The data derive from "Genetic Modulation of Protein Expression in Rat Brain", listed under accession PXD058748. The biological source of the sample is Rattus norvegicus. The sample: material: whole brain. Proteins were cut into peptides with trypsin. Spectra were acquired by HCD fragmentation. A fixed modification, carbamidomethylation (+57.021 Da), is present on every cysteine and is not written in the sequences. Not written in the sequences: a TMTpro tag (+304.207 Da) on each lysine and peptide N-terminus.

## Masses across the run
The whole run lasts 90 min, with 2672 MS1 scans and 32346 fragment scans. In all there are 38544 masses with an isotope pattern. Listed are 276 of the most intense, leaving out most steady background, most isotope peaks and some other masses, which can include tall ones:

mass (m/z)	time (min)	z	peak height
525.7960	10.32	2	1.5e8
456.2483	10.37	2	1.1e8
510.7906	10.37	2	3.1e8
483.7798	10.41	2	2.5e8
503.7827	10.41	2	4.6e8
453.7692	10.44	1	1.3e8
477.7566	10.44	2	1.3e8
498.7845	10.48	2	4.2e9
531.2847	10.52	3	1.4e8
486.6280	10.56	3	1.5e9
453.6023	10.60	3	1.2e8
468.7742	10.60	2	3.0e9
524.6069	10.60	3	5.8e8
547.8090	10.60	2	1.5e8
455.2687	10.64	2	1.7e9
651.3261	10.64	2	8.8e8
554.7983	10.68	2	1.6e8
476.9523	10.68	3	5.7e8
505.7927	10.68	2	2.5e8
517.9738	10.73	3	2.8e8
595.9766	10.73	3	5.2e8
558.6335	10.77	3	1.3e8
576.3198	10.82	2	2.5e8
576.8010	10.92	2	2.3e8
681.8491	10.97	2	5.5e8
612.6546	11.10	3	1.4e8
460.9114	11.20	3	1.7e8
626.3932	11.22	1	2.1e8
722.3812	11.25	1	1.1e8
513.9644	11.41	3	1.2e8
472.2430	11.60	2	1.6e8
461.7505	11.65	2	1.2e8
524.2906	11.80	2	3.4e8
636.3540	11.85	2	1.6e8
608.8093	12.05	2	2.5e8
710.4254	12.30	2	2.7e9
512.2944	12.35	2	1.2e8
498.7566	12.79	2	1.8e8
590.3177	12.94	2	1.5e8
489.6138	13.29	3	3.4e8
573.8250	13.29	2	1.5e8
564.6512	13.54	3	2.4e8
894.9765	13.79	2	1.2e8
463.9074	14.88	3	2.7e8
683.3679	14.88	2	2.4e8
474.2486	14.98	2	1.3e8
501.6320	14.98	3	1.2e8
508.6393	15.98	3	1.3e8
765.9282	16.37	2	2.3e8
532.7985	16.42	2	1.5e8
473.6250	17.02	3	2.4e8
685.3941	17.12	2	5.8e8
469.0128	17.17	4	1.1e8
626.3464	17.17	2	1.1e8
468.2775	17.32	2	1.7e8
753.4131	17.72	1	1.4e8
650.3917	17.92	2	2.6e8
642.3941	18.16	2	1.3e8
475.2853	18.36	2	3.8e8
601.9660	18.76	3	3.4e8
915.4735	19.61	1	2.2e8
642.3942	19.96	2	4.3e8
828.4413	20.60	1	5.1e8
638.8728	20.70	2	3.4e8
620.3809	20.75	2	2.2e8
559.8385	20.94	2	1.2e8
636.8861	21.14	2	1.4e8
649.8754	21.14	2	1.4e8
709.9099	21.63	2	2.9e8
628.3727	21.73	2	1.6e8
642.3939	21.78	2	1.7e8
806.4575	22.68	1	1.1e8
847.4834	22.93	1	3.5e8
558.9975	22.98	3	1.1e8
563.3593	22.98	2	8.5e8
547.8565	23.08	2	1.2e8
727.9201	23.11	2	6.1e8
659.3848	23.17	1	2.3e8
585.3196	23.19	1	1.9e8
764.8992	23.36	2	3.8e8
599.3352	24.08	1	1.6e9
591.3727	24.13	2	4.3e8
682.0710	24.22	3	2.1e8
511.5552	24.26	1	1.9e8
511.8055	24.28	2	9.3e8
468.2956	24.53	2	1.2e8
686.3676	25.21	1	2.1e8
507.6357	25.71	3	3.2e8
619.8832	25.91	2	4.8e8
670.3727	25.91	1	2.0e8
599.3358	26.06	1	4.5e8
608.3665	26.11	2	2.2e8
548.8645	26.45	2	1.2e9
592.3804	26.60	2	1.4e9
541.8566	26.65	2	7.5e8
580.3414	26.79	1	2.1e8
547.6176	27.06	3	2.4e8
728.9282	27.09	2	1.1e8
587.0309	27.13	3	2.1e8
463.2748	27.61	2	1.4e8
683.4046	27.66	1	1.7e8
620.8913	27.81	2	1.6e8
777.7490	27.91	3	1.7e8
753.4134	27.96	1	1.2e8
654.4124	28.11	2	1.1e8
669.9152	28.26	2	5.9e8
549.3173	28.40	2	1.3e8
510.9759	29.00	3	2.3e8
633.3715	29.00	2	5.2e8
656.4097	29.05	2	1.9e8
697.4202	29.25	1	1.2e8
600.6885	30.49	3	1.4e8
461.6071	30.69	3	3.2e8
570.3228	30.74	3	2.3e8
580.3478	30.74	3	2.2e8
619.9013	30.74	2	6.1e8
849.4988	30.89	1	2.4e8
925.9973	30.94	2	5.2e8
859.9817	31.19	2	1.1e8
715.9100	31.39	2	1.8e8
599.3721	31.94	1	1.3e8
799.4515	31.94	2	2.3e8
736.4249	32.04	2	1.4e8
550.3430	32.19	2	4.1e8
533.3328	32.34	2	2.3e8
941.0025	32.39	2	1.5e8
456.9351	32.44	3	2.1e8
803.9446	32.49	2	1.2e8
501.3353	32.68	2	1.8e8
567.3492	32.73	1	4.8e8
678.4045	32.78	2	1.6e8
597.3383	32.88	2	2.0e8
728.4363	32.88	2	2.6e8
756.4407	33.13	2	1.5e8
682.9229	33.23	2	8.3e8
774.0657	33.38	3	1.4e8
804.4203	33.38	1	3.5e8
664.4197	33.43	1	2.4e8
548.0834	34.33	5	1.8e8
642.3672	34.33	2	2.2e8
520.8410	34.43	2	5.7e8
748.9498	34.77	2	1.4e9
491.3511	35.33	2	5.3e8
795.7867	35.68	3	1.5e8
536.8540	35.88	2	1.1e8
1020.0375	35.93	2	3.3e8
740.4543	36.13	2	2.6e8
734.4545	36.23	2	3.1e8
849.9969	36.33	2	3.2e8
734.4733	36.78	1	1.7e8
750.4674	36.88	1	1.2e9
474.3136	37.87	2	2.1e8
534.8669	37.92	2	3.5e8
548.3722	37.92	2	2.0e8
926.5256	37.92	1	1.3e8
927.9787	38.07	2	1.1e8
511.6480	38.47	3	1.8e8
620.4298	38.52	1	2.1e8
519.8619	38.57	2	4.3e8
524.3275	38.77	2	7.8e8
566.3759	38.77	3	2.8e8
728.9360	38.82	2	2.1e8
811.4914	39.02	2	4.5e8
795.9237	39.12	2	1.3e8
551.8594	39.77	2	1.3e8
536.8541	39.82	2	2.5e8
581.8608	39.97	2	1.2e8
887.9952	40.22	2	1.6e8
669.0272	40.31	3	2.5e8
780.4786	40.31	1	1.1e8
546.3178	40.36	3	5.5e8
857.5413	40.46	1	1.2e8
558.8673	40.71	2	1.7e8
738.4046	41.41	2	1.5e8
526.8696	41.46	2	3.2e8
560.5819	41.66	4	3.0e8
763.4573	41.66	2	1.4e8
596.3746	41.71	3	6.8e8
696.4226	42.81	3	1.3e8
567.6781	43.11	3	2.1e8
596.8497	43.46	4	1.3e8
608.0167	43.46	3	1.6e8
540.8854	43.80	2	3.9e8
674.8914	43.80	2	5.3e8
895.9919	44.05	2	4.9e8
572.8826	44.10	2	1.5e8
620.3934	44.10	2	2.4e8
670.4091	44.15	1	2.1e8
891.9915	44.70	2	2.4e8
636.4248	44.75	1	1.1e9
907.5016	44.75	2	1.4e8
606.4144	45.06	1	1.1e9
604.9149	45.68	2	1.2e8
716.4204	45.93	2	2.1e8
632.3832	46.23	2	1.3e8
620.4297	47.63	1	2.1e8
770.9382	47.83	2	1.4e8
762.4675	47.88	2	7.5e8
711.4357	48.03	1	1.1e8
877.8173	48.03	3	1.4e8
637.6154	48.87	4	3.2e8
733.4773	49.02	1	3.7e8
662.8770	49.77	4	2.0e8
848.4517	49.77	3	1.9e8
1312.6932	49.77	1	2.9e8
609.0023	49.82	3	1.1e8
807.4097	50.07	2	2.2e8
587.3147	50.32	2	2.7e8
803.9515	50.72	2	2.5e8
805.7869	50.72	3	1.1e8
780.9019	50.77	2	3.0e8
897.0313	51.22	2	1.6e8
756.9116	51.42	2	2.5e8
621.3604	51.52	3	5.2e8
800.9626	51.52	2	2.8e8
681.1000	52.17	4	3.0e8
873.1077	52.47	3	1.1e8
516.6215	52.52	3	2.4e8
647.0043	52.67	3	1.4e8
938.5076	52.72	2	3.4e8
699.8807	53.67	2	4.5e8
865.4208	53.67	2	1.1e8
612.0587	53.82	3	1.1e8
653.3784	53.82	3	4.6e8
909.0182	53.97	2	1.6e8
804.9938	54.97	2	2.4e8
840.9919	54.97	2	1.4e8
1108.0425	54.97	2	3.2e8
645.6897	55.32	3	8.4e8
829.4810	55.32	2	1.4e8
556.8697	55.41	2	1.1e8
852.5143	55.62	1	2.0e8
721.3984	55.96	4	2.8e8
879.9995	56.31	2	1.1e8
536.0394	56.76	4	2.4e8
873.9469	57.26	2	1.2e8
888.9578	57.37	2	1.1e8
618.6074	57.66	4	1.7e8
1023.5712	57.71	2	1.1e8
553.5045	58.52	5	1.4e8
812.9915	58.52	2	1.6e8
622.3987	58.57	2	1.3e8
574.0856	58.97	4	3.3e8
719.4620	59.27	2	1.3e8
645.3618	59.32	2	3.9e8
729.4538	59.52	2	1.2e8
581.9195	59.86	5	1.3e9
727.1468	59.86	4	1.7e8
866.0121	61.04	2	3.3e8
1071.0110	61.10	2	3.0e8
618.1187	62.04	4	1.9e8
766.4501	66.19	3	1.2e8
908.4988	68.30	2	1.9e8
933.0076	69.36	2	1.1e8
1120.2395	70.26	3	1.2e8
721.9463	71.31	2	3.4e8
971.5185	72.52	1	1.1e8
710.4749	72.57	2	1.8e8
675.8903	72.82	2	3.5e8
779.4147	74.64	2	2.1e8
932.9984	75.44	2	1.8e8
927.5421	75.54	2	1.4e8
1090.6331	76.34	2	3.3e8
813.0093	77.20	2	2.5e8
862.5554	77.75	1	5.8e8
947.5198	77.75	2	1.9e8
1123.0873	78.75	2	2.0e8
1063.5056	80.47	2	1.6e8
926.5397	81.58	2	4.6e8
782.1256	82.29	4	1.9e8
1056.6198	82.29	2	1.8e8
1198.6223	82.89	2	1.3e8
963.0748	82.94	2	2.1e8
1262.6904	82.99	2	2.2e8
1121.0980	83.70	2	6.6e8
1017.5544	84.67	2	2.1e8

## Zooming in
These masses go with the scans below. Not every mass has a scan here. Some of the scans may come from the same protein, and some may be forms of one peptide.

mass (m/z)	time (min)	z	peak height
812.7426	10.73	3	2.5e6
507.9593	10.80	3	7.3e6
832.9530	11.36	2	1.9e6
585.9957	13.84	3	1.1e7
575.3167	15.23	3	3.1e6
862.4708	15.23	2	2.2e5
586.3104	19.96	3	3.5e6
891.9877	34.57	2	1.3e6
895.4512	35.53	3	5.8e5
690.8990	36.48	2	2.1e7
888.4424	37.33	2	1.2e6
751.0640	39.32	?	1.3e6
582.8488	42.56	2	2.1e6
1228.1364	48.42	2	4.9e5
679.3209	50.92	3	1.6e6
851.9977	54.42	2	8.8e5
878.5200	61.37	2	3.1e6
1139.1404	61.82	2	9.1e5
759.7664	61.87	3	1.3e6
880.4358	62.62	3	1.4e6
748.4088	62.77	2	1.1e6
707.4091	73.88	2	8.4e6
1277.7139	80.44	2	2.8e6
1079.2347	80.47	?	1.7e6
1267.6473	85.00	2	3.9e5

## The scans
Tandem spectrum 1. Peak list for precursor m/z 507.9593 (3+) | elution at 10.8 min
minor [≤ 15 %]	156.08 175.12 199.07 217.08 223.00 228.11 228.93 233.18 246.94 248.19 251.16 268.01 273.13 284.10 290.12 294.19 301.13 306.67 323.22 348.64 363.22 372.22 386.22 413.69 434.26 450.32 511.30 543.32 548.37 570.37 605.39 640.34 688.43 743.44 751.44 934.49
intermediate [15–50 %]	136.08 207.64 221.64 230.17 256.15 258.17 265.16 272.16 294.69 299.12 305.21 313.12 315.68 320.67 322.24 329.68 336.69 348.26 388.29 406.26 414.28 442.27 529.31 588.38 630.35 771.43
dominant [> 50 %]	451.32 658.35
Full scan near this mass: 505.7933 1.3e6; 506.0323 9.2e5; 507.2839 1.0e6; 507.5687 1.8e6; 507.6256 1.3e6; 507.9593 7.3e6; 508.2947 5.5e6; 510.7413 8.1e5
Peptide call: HSEIYHK [99%]
Peak assignments: immonium Y (136.08) | internal-SE-H2O (199.07) | internal-SE (217.08) | b1++ (221.64) | b2-H2O++ (256.15) | b2++ (265.16) | internal-YH-CO (273.13) | y2++ (294.69) | internal-YH (301.13) | cleaved tag (305.21) | b3-H2O++ (320.67) | b3++ (329.68) | b4++ (386.22) | a1 (414.28) | b1 (442.27) | y1 (451.32) | b2-H2O (511.30) | b2 (529.31) | y2-H2O (570.37) | y2 (588.38) | a3 (630.35) | b3-H2O (640.34) | b3 (658.35) | a4 (743.44) | y3 (751.44) | b4 (771.43) | b5 (934.49)

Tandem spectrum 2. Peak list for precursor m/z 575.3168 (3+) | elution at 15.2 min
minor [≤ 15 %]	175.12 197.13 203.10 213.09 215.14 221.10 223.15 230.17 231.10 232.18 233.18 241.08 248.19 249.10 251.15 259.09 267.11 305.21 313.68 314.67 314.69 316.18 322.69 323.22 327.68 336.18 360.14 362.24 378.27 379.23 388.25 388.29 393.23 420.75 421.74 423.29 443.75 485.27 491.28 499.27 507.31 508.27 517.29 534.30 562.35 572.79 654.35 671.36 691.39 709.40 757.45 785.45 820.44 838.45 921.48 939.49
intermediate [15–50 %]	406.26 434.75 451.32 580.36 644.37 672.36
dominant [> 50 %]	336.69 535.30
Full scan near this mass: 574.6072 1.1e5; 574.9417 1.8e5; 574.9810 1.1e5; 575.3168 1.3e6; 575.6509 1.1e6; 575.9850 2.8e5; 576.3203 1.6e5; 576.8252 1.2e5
Peptide call: TEHLTEEEK [99%]
Peak assignments: internal-LT-H2O (197.13) | internal-TE-CO (203.10) | internal-TE-H2O (213.09) | internal-LT (215.14) | internal-HL-CO (223.15) | internal-TE (231.10) | internal-EE-H2O (241.08) | internal-EH-H2O (249.10) | internal-HL (251.15) | internal-EE (259.09) | internal-EH (267.11) | cleaved tag (305.21) | b3-H2O++ (327.68) | b3++ (336.69) | internal-TEE (360.14) | a1 (378.27) | b4++ (393.23) | b1 (406.26) | b5-H2O++ (434.75) | b5++ (443.75) | y1 (451.32) | b6-H2O++ (499.27) | a2 (507.31) | b6++ (508.27) | b2-H2O (517.29) | b2 (535.30) | y2-H2O (562.35) | b7++ (572.79) | y2 (580.36) | a3 (644.37) | b3-H2O (654.35) | b3 (672.36) | y3-H2O (691.39) | y3 (709.40) | a4 (757.45) | b4 (785.45) | y4-H2O (820.44) | y4 (838.45) | y5-H2O (921.48) | y5 (939.49)

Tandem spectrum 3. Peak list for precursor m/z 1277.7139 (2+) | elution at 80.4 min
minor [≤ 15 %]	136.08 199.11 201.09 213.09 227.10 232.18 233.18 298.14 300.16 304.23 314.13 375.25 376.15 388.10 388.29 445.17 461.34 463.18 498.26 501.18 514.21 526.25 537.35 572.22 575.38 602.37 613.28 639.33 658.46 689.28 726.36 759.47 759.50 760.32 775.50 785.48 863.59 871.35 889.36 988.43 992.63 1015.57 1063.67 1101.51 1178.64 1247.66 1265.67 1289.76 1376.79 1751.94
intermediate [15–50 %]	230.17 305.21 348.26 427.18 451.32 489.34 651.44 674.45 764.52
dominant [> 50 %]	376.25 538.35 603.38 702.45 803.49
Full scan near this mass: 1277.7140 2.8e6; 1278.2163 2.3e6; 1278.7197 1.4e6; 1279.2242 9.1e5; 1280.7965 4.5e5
Peptide call: ALNVTPDYSPEAEVLLSK [99%]
Peak assignments: immonium Y (136.08) | internal-TP (199.11) | internal-EA (201.09) | internal-PD (213.09) | internal-PE (227.10) | internal-PEA (298.14) | internal-AEV (300.16) | cleaved tag (305.21) | internal-TPD (314.13) | a1 (348.26) | internal-PDY (376.15) | b1 (376.25) | internal-PEAE (427.18) | y1 (451.32) | a2 (461.34) | internal-PDYS (463.18) | b2 (489.34) | internal-PEAEV (526.25) | y2 (538.35) | a3 (575.38) | b3 (603.38) | internal-PEAEVL (639.33) | y3 (651.44) | a4 (674.45) | internal-PDYSPE (689.28) | b4 (702.45) | y4 (764.52) | a5 (775.50) | b5-H2O (785.48) | b5 (803.49) | y5 (863.59) | y6 (992.63) | b7 (1015.57) | y7 (1063.67) | b8 (1178.64) | b9-H2O (1247.66) | b9 (1265.67) | y9 (1289.76) | y10 (1376.79) | y13 (1751.94)

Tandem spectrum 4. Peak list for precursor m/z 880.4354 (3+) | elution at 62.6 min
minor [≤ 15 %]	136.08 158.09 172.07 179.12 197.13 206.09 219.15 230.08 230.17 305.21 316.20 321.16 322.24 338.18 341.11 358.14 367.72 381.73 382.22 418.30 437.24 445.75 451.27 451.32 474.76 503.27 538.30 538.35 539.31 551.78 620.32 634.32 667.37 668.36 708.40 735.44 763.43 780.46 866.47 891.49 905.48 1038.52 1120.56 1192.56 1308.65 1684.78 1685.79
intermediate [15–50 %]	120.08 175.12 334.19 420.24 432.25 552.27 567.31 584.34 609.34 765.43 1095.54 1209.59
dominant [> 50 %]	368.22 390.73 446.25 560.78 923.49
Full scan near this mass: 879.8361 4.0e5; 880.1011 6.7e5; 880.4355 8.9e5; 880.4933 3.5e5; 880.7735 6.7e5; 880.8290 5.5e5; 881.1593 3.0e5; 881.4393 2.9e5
Peptide call: DFM[Oxidation]IQGGDFVNGDGTGVASIYR [90%]
Peak assignments: immonium F (120.08) | immonium Y (136.08) | y1-NH3 (158.09) | y1 (175.12) | internal-GGD (230.08) | cleaved tag (305.21) | y2-NH3 (321.16) | y2 (338.18) | internal-QGGD (358.14) | b1 (420.24) | y3 (451.27) | y4 (538.30) | a2 (539.31) | b2 (567.31) | y5 (609.34) | y6 (708.40) | b4-CH4SO (763.43) | y7 (765.43) | y8 (866.47) | b5-CH4SO (891.49) | y9-H2O (905.48) | y9 (923.49) | y10 (1038.52) | y11 (1095.54) | b8-CH4SO (1120.56) | y12-NH3 (1192.56) | y12 (1209.59) | y13 (1308.65) | y17 (1684.78) | y17 iso1 (1685.79)

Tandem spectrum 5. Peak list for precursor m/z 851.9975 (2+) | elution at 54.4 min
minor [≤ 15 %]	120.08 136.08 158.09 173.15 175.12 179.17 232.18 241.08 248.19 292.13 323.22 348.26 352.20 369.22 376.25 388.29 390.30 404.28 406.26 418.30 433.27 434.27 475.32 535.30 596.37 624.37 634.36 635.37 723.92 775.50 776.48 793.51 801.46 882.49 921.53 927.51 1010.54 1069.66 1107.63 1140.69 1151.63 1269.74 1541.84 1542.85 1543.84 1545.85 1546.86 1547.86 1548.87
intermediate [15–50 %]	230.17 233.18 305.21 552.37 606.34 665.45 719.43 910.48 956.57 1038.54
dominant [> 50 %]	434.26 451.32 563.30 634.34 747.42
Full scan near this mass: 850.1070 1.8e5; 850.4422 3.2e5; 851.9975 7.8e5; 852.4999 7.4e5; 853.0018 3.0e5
Peptide call: EEAIYQLTK [99%]
Peak assignments: immonium Y (136.08) | internal-YQ (292.13) | cleaved tag (305.21) | a1 (406.26) | b1 (434.26) | y1 (451.32) | a2 (535.30) | y2 (552.37) | b2 (563.30) | a3 (606.34) | b3 (634.34) | y8++ (635.37) | y3 (665.45) | a4 (719.43) | b4 (747.42) | y4-H2O (775.50) | y4-NH3 (776.48) | y4 (793.51) | a5 (882.49) | b5 (910.48) | y5 (956.57) | a6 (1010.54) | b6 (1038.54) | y6 (1069.66) | y7 (1140.69) | b7 (1151.63) | y8 (1269.74)

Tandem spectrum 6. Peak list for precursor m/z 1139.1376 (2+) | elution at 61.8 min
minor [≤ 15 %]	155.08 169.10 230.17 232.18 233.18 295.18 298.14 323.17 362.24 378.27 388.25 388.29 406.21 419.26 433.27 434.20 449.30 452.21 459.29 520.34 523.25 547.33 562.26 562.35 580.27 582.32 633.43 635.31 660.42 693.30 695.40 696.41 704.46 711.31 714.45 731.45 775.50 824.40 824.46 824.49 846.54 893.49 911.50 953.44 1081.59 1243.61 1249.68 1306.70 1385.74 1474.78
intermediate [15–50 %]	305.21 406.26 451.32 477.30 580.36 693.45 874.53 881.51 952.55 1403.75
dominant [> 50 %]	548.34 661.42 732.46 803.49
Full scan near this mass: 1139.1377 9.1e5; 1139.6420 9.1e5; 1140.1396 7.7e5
Peptide call: TAALAAAPGPAEAGMLEK [99%]
Peak assignments: internal-PG (155.08) | internal-AP (169.10) | internal-PAE (298.14) | cleaved tag (305.21) | internal-APGP (323.17) | a1 (378.27) | b1 (406.26) | a2 (449.30) | y1 (451.32) | internal-PGPAE (452.21) | b2-H2O (459.29) | b2 (477.30) | a3 (520.34) | internal-PGPAEA (523.25) | b3 (548.34) | y2-H2O (562.35) | y2 (580.36) | a4 (633.43) | b4 (661.42) | y3 (693.45) | a5 (704.46) | b5-H2O (714.45) | b5 (732.46) | a6 (775.50) | b6 (803.49) | y4 (824.49) | a7 (846.54) | b7 (874.53) | y5 (881.51) | y6 (952.55) | y7 (1081.59) | y9 (1249.68) | y10 (1306.70) | y11-H2O (1385.74) | y11 (1403.75) | y12 (1474.78)

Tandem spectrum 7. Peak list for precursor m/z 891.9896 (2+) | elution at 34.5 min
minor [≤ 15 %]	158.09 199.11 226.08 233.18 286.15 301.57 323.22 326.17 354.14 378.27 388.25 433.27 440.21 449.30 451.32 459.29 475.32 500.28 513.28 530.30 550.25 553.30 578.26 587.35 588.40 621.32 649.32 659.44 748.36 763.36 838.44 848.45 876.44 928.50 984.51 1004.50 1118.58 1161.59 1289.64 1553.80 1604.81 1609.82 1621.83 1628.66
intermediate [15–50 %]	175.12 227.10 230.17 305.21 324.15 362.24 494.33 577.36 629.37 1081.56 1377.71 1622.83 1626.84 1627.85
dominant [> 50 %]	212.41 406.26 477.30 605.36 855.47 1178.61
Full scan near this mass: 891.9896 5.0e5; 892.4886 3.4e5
Peptide call: TAQPPEPEVNLQR [99%]
Peak assignments: y1-NH3 (158.09) | y1 (175.12) | internal-PE-CO (199.11) | internal-PE (227.10) | y2-NH3 (286.15) | cleaved tag (305.21) | internal-PPE (324.15) | internal-PEV (326.17) | a1 (378.27) | b1 (406.26) | internal-PEVN (440.21) | a2 (449.30) | b2-H2O (459.29) | b2 (477.30) | y4-NH3 (513.28) | y4 (530.30) | internal-PPEPE (550.25) | internal-PEVNL (553.30) | a3 (577.36) | b3-H2O (587.35) | b3 (605.36) | y5 (629.37) | internal-PPEPEV (649.32) | y7-NH3 (838.44) | y7 (855.47) | b6 (928.50) | y8 (984.51) | y9 (1081.56) | y10-NH3 (1161.59) | y10 (1178.61) | y11-NH3 (1289.64) | y12 (1377.71)

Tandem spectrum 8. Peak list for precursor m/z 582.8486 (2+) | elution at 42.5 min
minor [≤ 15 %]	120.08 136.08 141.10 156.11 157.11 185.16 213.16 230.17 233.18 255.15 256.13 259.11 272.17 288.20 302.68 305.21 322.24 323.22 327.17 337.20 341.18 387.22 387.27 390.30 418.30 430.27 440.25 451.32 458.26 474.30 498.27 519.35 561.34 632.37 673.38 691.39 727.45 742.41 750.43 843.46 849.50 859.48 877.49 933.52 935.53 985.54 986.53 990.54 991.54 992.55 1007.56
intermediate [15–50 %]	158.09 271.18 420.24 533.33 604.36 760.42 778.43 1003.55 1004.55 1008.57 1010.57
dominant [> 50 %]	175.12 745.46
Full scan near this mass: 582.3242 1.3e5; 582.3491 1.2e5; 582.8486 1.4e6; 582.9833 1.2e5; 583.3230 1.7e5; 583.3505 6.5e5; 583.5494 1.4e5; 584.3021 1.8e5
Peptide call: DLASSVLR [99%]
Peak assignments: y1-H2O (157.11) | y1-NH3 (158.09) | y1 (175.12) | internal-VL-CO (185.16) | internal-VL (213.16) | y2-NH3 (271.18) | y2 (288.20) | cleaved tag (305.21) | internal-SSVL (387.22) | y3 (387.27) | b1 (420.24) | y4 (474.30) | b2 (533.33) | y5 (561.34) | b3 (604.36) | y6 (632.37) | b4-H2O (673.38) | b4 (691.39) | y7-H2O (727.45) | y7 (745.46) | a5 (750.43) | b5-H2O (760.42) | b5 (778.43) | a6 (849.50) | b6-H2O (859.48) | b6 (877.49)

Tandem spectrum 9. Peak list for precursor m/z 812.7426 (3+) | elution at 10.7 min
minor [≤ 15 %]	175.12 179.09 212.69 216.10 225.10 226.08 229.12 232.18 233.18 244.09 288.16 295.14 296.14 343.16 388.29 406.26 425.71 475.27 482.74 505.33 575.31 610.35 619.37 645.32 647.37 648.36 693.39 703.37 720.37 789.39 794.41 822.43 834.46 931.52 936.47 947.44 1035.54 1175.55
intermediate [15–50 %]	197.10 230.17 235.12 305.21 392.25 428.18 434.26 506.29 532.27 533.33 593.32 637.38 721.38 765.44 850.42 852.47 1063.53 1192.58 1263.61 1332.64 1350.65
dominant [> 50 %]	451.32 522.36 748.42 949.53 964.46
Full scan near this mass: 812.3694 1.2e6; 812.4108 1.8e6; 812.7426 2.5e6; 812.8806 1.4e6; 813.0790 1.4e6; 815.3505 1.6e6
Peptide call: SNSQENVEASHPSQDAK [99%]
Peak assignments: internal-SH-CO (197.10) | internal-SQ (216.10) | internal-SH (225.10) | internal-EN-H2O (226.08) | internal-VE (229.12) | internal-HP (235.12) | internal-EN (244.09) | internal-ASH (296.14) | cleaved tag (305.21) | internal-ENV (343.16) | b1 (392.25) | internal-PSQD (428.18) | y1 (451.32) | y6++ (475.27) | y2-NH3 (505.33) | b2 (506.29) | y2 (522.36) | b3-H2O (575.31) | b3 (593.32) | y3-H2O (619.37) | y3 (637.38) | a4 (693.39) | b4-H2O (703.37) | b4 (721.38) | y4-NH3 (748.42) | y4 (765.44) | a5 (822.43) | y5-H2O (834.46) | b5 (850.42) | y5 (852.47) | y6-H2O (931.52) | a6 (936.47) | b6-NH3 (947.44) | y6 (949.53) | b6 (964.46) | a7 (1035.54) | b7 (1063.53) | b8-NH3 (1175.55) | b8 (1192.58) | b9 (1263.61) | b10-H2O (1332.64) | b10 (1350.65)

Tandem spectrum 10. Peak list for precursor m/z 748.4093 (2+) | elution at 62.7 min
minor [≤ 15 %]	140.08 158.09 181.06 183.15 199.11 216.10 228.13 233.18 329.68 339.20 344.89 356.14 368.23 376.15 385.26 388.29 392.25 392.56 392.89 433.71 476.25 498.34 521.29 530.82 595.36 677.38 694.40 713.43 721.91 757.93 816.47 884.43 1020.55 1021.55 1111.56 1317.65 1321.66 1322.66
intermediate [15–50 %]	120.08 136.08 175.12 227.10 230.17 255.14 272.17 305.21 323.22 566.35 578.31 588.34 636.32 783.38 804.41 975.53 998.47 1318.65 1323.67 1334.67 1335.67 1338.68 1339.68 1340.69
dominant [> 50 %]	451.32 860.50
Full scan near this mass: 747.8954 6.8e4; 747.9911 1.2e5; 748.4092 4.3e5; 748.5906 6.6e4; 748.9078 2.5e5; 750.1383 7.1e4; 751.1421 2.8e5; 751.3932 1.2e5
Peptide call: SEDFTNLLPR [99%]
Peak assignments: immonium F (120.08) | y1-NH3 (158.09) | y1 (175.12) | y2-NH3 (255.14) | y2 (272.17) | cleaved tag (305.21) | y3-NH3 (368.23) | y3 (385.26) | b1 (392.25) | internal-FTNL (476.25) | y4 (498.34) | b2 (521.29) | y5-NH3 (595.36) | b3 (636.32) | y6 (713.43) | b4 (783.38) | y7 (860.50) | b5 (884.43) | y8 (975.53) | b6 (998.47) | b7 (1111.56)

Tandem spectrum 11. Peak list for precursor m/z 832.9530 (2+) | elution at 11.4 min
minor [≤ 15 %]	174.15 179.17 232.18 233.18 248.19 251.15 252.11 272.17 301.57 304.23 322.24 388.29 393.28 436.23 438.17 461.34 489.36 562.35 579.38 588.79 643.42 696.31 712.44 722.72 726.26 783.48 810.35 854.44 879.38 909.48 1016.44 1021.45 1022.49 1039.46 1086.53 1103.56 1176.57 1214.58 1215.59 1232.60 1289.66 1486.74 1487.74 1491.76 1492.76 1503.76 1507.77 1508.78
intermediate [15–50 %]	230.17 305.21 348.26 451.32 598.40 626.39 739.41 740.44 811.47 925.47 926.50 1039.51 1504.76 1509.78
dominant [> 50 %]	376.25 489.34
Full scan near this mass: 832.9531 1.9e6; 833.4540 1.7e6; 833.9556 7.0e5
Peptide call: ALHNADCQK [99%]
Peak assignments: internal-LH (251.15) | internal-HN (252.11) | cleaved tag (305.21) | a1 (348.26) | b1 (376.25) | internal-LHNA (436.23) | internal-HNAD (438.17) | y1 (451.32) | a2 (461.34) | b2 (489.34) | y2-NH3 (562.35) | y2 (579.38) | y7++ (588.79) | a3 (598.40) | b3 (626.39) | a4 (712.44) | y3 (739.41) | b4 (740.44) | a5 (783.48) | b5 (811.47) | y4 (854.44) | b6-NH3 (909.48) | y5 (925.47) | b6 (926.50) | y6-NH3 (1022.49) | y6 (1039.51) | b7 (1086.53) | y7 (1176.57) | b8 (1214.58) | b8 iso1 (1215.59) | y8 (1289.66)

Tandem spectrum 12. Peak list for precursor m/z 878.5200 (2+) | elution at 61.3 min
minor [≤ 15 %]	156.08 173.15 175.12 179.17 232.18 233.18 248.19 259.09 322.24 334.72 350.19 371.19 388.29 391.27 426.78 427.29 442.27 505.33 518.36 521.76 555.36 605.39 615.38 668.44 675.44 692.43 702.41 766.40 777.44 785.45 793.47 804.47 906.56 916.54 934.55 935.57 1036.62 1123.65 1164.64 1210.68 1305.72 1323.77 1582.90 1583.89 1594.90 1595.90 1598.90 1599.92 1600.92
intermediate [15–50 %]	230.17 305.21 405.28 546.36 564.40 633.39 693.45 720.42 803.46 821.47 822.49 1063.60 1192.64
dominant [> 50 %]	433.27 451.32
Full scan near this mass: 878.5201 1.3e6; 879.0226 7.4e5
Peptide call: QLSSTIEELK [99%]
Peak assignments: internal-EE (259.09) | cleaved tag (305.21) | a1 (405.28) | b1 (433.27) | y1 (451.32) | a2 (518.36) | b2 (546.36) | y2 (564.40) | a3 (605.39) | b3-H2O (615.38) | b3 (633.39) | y3-H2O (675.44) | a4 (692.43) | y3 (693.45) | b4-H2O (702.41) | b4 (720.42) | a5 (793.47) | b5-H2O (803.46) | y4-H2O (804.47) | b5 (821.47) | y4 (822.49) | a6 (906.56) | b6-H2O (916.54) | b6 (934.55) | y5 (935.57) | y6 (1036.62) | b7 (1063.60) | y7 (1123.65) | a8 (1164.64) | b8 (1192.64) | y8 (1210.68) | b9 (1305.72) | y9 (1323.77)

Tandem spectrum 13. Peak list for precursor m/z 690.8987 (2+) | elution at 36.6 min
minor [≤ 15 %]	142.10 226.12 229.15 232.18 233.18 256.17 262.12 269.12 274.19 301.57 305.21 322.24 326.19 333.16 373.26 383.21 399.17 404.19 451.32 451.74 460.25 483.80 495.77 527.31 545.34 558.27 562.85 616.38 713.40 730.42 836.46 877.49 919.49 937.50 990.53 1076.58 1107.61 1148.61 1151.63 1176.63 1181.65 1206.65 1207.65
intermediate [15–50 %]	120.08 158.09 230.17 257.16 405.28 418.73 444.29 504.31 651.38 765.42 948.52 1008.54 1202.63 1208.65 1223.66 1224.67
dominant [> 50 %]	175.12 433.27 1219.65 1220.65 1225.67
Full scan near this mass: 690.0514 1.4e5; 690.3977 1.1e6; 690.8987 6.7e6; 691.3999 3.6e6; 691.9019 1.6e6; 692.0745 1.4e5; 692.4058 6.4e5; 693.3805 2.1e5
Peptide call: QAFNATAVVR [99%]
Peak assignments: immonium F (120.08) | y1-NH3 (158.09) | y1 (175.12) | y2-NH3 (257.16) | internal-FN (262.12) | y2 (274.19) | cleaved tag (305.21) | internal-AFN (333.16) | y3 (373.26) | internal-AFNA (404.19) | a1 (405.28) | b1 (433.27) | y4 (444.29) | b2 (504.31) | y5 (545.34) | y6 (616.38) | b3 (651.38) | y7-NH3 (713.40) | y7 (730.42) | b4 (765.42) | b5 (836.46) | y8 (877.49) | b6-H2O (919.49) | b6 (937.50) | y9 (948.52) | b7-H2O (990.53) | b7 (1008.54) | b8 (1107.61)

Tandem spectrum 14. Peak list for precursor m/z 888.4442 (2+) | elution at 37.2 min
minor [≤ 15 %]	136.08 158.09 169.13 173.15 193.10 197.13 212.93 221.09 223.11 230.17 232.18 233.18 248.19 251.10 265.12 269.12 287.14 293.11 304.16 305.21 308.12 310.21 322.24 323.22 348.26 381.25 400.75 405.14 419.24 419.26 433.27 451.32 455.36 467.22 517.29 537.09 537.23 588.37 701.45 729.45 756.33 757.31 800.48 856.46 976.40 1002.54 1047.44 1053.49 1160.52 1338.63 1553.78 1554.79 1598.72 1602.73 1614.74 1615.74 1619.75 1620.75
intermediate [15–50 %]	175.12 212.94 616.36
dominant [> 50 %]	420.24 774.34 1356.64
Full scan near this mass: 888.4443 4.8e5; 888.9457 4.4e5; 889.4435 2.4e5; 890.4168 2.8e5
Peptide call: DPVIASDGYSYER [99%]
Peak assignments: immonium Y (136.08) | y1-NH3 (158.09) | internal-PV-CO (169.13) | y1 (175.12) | internal-GY-CO (193.10) | internal-PV (197.13) | internal-GY (221.09) | internal-YS-CO (223.11) | internal-YS (251.10) | internal-YE-CO (265.12) | y2-NH3 (287.14) | internal-YE (293.11) | y2 (304.16) | cleaved tag (305.21) | internal-GYS (308.12) | internal-PVI (310.21) | internal-PVIA (381.25) | b1 (420.24) | y3 (467.22) | b2 (517.29) | y4-NH3 (537.23) | a3 (588.37) | b3 (616.36) | a4 (701.45) | b4 (729.45) | y6-H2O (756.33) | y6-NH3 (757.31) | y6 (774.34) | b5 (800.48) | y8 (976.40) | b7 (1002.54) | y9 (1047.44) | y10 (1160.52) | y12-H2O (1338.63) | y12 (1356.64)

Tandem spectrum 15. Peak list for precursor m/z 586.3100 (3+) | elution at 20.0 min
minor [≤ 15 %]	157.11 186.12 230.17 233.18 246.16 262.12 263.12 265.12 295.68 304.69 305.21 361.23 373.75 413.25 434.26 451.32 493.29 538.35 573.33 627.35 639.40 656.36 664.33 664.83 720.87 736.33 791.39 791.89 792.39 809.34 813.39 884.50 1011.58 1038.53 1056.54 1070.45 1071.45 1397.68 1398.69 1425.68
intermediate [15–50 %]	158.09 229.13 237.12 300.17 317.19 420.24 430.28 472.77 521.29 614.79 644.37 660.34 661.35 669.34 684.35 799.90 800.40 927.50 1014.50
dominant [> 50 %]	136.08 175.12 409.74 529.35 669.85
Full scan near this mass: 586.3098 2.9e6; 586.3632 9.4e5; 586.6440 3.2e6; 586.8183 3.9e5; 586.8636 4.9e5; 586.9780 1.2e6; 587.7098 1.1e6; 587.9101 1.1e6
Peptide call: DTYEGSRDVLAAR [99%]
Peak assignments: immonium Y (136.08) | y1-H2O (157.11) | y1-NH3 (158.09) | y1 (175.12) | y2-NH3 (229.13) | internal-TY-CO (237.12) | y2 (246.16) | internal-TY (265.12) | y3-NH3 (300.17) | cleaved tag (305.21) | y3 (317.19) | y4-NH3 (413.25) | b1 (420.24) | y4 (430.28) | y9++ (472.77) | a2 (493.29) | b2 (521.29) | y5 (529.35) | b8++ (614.79) | y6-NH3 (627.35) | y6 (644.37) | a3 (656.36) | y12-H2O++ (660.34) | b9++ (664.33) | b9++ iso1 (664.83) | y12++ (669.34) | y12++ iso1 (669.85) | b3 (684.35) | b10++ (720.87) | b4 (813.39) | y9-NH3 (927.50) | y10-NH3 (1056.54)

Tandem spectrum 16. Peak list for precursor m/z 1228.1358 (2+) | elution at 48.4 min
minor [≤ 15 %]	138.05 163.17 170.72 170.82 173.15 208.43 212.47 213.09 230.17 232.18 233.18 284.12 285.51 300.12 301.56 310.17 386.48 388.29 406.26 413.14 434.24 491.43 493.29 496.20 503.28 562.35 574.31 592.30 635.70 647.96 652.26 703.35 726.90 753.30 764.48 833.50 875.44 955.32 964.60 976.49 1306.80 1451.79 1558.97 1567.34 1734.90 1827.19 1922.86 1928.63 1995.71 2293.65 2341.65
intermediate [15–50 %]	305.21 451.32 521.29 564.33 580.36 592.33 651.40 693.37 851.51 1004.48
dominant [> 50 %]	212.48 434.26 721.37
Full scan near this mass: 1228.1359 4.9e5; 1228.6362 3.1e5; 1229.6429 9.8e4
Peptide call: ESAEPGEPDSSTLSLAEK [99%]
Peak assignments: internal-PD (213.09) | internal-EPG (284.12) | internal-PDS (300.12) | cleaved tag (305.21) | a1 (406.26) | b1 (434.26) | y1 (451.32) | a2 (493.29) | internal-PGEPD (496.20) | b2-H2O (503.28) | b2 (521.29) | y2-H2O (562.35) | a3 (564.33) | b3-H2O (574.31) | y2 (580.36) | b3 (592.33) | y3 (651.40) | a4 (693.37) | b4-H2O (703.35) | b4 (721.37) | y4 (764.48) | y5-H2O (833.50) | y5 (851.51) | b6 (875.44) | y6 (964.60) | a7 (976.49) | b7 (1004.48) | y11 (1451.79) | y14 (1734.90)

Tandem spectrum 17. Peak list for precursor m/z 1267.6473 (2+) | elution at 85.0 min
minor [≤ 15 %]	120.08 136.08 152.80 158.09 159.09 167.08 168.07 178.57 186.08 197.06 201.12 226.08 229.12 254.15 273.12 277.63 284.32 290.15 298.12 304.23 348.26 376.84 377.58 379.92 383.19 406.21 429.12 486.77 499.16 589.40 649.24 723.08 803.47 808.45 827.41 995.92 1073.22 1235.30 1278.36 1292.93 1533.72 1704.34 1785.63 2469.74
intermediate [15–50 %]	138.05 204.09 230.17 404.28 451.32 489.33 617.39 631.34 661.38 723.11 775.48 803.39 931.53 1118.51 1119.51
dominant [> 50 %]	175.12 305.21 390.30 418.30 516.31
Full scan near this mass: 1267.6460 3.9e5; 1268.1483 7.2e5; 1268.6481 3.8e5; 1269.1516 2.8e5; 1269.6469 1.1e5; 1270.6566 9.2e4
Peptide call: IAQWQASVLDWEGDDILDR [99%]
Peak assignments: y1-NH3 (158.09) | immonium W (159.09) | y1 (175.12) | internal-LD-CO (201.12) | internal-LD (229.12) | y2-NH3 (273.12) | y2 (290.15) | cleaved tag (305.21) | a1 (390.30) | b1 (418.30) | b2 (489.33) | y4 (516.31) | a3 (589.40) | b3 (617.39) | y5 (631.34) | a4 (775.48) | y7 (803.39) | b4 (803.47) | b5 (931.53) | y9 (1118.51) | y9 iso1 (1119.51)

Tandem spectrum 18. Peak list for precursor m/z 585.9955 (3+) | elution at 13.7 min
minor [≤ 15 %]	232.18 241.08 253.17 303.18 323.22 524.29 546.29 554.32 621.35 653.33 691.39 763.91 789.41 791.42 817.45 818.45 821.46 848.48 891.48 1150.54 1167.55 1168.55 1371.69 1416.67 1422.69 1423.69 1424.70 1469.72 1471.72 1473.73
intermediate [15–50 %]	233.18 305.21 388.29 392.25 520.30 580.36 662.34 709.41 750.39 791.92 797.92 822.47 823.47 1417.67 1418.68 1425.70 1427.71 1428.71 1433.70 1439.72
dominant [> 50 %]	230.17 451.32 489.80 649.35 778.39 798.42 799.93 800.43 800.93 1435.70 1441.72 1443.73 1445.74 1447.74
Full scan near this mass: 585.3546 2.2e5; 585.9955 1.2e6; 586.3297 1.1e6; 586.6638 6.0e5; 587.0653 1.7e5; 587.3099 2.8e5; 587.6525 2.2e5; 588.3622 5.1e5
Peptide call: SQEELREEK [99%]
Peak assignments: cleaved tag (305.21) | b1 (392.25) | y1 (451.32) | y5++ (489.80) | b2 (520.30) | b6++ (524.29) | y6++ (554.32) | y2 (580.36) | a3 (621.35) | b3 (649.35) | b8++ (653.33) | y3-H2O (691.39) | y3 (709.41) | a4 (750.39) | b4 (778.39) | y4-NH3 (848.48) | b5 (891.48)

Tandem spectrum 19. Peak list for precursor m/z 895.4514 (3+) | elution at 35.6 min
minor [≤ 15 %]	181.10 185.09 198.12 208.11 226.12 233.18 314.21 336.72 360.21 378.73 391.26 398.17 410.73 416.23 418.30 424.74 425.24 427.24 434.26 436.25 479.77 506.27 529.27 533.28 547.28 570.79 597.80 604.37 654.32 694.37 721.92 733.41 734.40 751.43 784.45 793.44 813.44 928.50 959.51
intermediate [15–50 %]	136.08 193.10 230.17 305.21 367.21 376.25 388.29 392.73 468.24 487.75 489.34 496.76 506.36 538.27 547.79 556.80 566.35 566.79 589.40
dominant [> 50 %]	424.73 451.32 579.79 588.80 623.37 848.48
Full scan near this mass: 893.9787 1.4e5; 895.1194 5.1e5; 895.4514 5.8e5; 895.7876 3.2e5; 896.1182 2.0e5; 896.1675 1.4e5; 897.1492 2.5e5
Peptide call: ALM[Oxidation]M[Oxidation]ESGTTMVGYQPQGDK [45%]; else ALMM[Oxidation]ESGTTM[Oxidation]VGYQPQGDK [25%]; else ALM[Oxidation]MESGTTM[Oxidation]VGYQPQGDK [15%]
Peak assignments (top candidate): immonium Y (136.08) | cleaved tag (305.21) | y4-H2O++ (367.21) | b1 (376.25) | internal-PQGD (398.17) | y5-NH3++ (416.23) | y5++ (424.74) | y5++ iso1 (425.24) | y1 (451.32) | y6-H2O++ (479.77) | b2 (489.34) | y2 (566.35) | y3 (623.37) | y4-H2O (733.41) | y4-NH3 (734.40) | y4 (751.43) | y5 (848.48) | y6-NH3 (959.51)

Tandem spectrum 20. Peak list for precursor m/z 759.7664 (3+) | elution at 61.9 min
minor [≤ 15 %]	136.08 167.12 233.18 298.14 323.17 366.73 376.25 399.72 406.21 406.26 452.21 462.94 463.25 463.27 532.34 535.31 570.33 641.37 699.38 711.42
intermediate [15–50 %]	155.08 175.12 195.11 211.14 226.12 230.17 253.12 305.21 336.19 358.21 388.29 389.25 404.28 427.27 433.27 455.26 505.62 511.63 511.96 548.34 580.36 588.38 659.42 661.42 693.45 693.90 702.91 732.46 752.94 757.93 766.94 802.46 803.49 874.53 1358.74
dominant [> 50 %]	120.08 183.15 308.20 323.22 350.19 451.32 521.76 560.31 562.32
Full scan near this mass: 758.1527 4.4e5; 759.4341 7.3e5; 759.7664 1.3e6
The same neutral mass as scan 6, at another charge and at about the same time. Shared peaks include that scan's b3, b4, b5, b6, b7, y1, y2 and y3.
Peptide call: TAALAAAPGPAEAGMLEK [99%]
Peak assignments: cleaved tag (305.21) | b1 (406.26) | y1 (451.32) | b3 (548.34) | y2 (580.36) | b4 (661.42) | y3 (693.45) | b5 (732.46) | b6 (803.49) | b7 (874.53)

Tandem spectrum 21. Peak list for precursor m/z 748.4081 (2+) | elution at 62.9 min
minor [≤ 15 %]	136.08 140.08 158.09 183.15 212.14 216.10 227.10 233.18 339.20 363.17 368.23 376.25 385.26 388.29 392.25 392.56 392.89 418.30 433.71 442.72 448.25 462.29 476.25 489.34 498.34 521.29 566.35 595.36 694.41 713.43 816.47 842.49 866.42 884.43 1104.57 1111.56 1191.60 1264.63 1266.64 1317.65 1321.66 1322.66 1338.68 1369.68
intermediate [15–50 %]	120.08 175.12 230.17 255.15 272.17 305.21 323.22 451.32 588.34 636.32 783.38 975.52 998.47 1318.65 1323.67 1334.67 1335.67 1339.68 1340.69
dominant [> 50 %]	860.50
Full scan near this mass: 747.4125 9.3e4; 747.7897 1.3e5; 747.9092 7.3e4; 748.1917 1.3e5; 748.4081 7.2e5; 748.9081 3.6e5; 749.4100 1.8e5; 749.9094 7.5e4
The same precursor as scan 10 and at about the same time. The peaks in common include scan 10's b7, y1, y2, y3, y4, y6, y7 and y8.
Peptide call: SEDFTNLLPR [99%]
Peak assignments: immonium F (120.08) | y1-NH3 (158.09) | y1 (175.12) | internal-TN (216.10) | y2-NH3 (255.15) | y2 (272.17) | cleaved tag (305.21) | internal-FTN (363.17) | y3-NH3 (368.23) | y3 (385.26) | b1 (392.25) | internal-FTNL (476.25) | y4 (498.34) | b2 (521.29) | y5-NH3 (595.36) | b3 (636.32) | y6 (713.43) | b4 (783.38) | y7-H2O (842.49) | y7 (860.50) | b5-H2O (866.42) | b5 (884.43) | y8 (975.52) | b6 (998.47) | y9 (1104.57) | b7 (1111.56)

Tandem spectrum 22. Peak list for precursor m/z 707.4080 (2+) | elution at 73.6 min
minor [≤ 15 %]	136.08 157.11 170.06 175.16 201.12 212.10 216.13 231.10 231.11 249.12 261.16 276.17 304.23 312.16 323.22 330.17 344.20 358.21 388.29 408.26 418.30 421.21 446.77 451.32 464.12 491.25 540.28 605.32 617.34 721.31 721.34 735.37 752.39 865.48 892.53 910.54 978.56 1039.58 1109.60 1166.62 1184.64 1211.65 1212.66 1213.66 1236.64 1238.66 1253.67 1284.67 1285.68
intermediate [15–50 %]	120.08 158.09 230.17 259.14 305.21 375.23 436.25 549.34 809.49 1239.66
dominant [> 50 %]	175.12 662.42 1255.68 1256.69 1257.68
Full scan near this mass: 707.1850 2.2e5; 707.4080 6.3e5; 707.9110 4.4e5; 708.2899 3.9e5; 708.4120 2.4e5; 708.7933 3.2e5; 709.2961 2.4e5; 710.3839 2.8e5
Peptide call: MLLFTEVTR [99%]
Peak assignments: immonium F (120.08) | y1-H2O (157.11) | y1-NH3 (158.09) | y1 (175.12) | internal-VT (201.12) | internal-TE (231.10) | internal-FT-H2O (231.11) | internal-FT (249.12) | y2-NH3 (259.14) | internal-LF (261.16) | y2 (276.17) | cleaved tag (305.21) | internal-TEV-H2O (312.16) | internal-TEV (330.17) | y3-NH3 (358.21) | y3 (375.23) | a1 (408.26) | b1 (436.25) | internal-LFTE (491.25) | b2 (549.34) | y5 (605.32) | b3 (662.42) | y6-NH3 (735.37) | y6 (752.39) | b4 (809.49) | y7 (865.48) | b5-H2O (892.53) | b5 (910.54) | y8 (978.56) | b6 (1039.58)

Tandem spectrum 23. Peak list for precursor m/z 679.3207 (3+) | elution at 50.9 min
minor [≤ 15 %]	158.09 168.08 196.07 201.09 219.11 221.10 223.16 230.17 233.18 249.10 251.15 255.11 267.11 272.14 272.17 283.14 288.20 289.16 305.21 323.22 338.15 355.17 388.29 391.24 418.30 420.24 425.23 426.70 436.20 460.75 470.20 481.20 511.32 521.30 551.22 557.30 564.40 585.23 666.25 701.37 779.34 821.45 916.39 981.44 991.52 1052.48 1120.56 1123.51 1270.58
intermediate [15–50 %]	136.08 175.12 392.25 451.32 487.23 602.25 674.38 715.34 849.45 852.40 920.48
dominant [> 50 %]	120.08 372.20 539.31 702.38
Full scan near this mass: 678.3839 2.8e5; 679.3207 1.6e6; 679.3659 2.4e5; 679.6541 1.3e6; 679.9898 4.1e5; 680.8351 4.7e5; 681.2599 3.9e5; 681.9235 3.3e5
Peptide call: SFYFAAEHLDDM[Oxidation]NR [99%]
Peak assignments: immonium F (120.08) | immonium Y (136.08) | y1-NH3 (158.09) | y1 (175.12) | internal-AE (201.09) | internal-FA (219.11) | internal-HL-CO (223.16) | internal-HL (251.15) | y4-H2O++ (267.11) | y2-NH3 (272.14) | y2 (289.16) | cleaved tag (305.21) | internal-AEH (338.15) | y3-CH4SO (372.20) | b1 (392.25) | y3 (436.20) | internal-HLDD (481.20) | y4-CH4SO (487.23) | a2 (511.32) | b2-H2O (521.30) | b2 (539.31) | y4 (551.22) | y5-CH4SO (602.25) | y5 (666.25) | a3 (674.38) | b3 (702.38) | y6-CH4SO (715.34) | y6 (779.34) | a4 (821.45) | b4 (849.45) | y7-CH4SO (852.40) | y7 (916.39) | b5 (920.48) | y8-CH4SO (981.44) | b6 (991.52) | y9-CH4SO (1052.48) | b7 (1120.56) | y10-CH4SO (1123.51) | y11-CH4SO (1270.58)

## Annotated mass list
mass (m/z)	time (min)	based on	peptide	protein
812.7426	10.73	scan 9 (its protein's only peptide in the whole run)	SNSQENVEASHPSQDAK	Apba1 (rests on one peptide)
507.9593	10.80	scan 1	HSEIYHK	Enpp6
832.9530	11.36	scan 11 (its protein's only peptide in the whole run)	ALHNADCQK	Ptn (rests on one peptide)
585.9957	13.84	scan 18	SQEELREEK	Afdn
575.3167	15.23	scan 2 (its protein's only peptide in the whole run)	TEHLTEEEK	Ankrd13a (rests on one peptide)
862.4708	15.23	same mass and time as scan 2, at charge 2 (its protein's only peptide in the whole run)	TEHLTEEEK	Ankrd13a (rests on one peptide)
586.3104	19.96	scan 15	DTYEGSRDVLAAR	Rtn4
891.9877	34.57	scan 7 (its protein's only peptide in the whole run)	TAQPPEPEVNLQR	Prkcq (rests on one peptide)
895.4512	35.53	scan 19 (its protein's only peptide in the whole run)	ALM[Oxidation]M[Oxidation]ESGTTMVGYQPQGDK (site uncertain)	Gad1 (rests on one peptide)
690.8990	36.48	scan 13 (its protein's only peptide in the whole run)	QAFNATAVVR	Camk1 (rests on one peptide)
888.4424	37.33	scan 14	DPVIASDGYSYER	Wdsub1
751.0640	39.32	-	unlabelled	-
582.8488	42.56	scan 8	DLASSVLR	Ddc
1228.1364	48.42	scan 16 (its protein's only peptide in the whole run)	ESAEPGEPDSSTLSLAEK	Svil (rests on one peptide)
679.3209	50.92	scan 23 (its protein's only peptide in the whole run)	SFYFAAEHLDDM[Oxidation]NR	Cnksr2 (rests on one peptide)
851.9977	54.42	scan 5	EEAIYQLTK	Macf1
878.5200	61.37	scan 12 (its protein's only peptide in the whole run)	QLSSTIEELK	Golga2 (rests on one peptide)
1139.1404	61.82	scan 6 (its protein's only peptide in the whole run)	TAALAAAPGPAEAGMLEK	Prkag2 (rests on one peptide)
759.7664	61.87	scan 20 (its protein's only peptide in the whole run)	TAALAAAPGPAEAGMLEK	Prkag2 (rests on one peptide)
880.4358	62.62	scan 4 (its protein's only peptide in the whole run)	DFM[Oxidation]IQGGDFVNGDGTGVASIYR	Ppih (rests on one peptide)
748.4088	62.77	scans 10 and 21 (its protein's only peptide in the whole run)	SEDFTNLLPR	Plekha1 (rests on one peptide)
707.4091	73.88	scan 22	MLLFTEVTR	Gdi2
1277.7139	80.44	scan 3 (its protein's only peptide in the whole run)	ALNVTPDYSPEAEVLLSK	Ttc5 (rests on one peptide)
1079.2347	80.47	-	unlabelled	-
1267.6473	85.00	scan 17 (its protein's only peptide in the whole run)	IAQWQASVLDWEGDDILDR	Arhgef9 (rests on one peptide)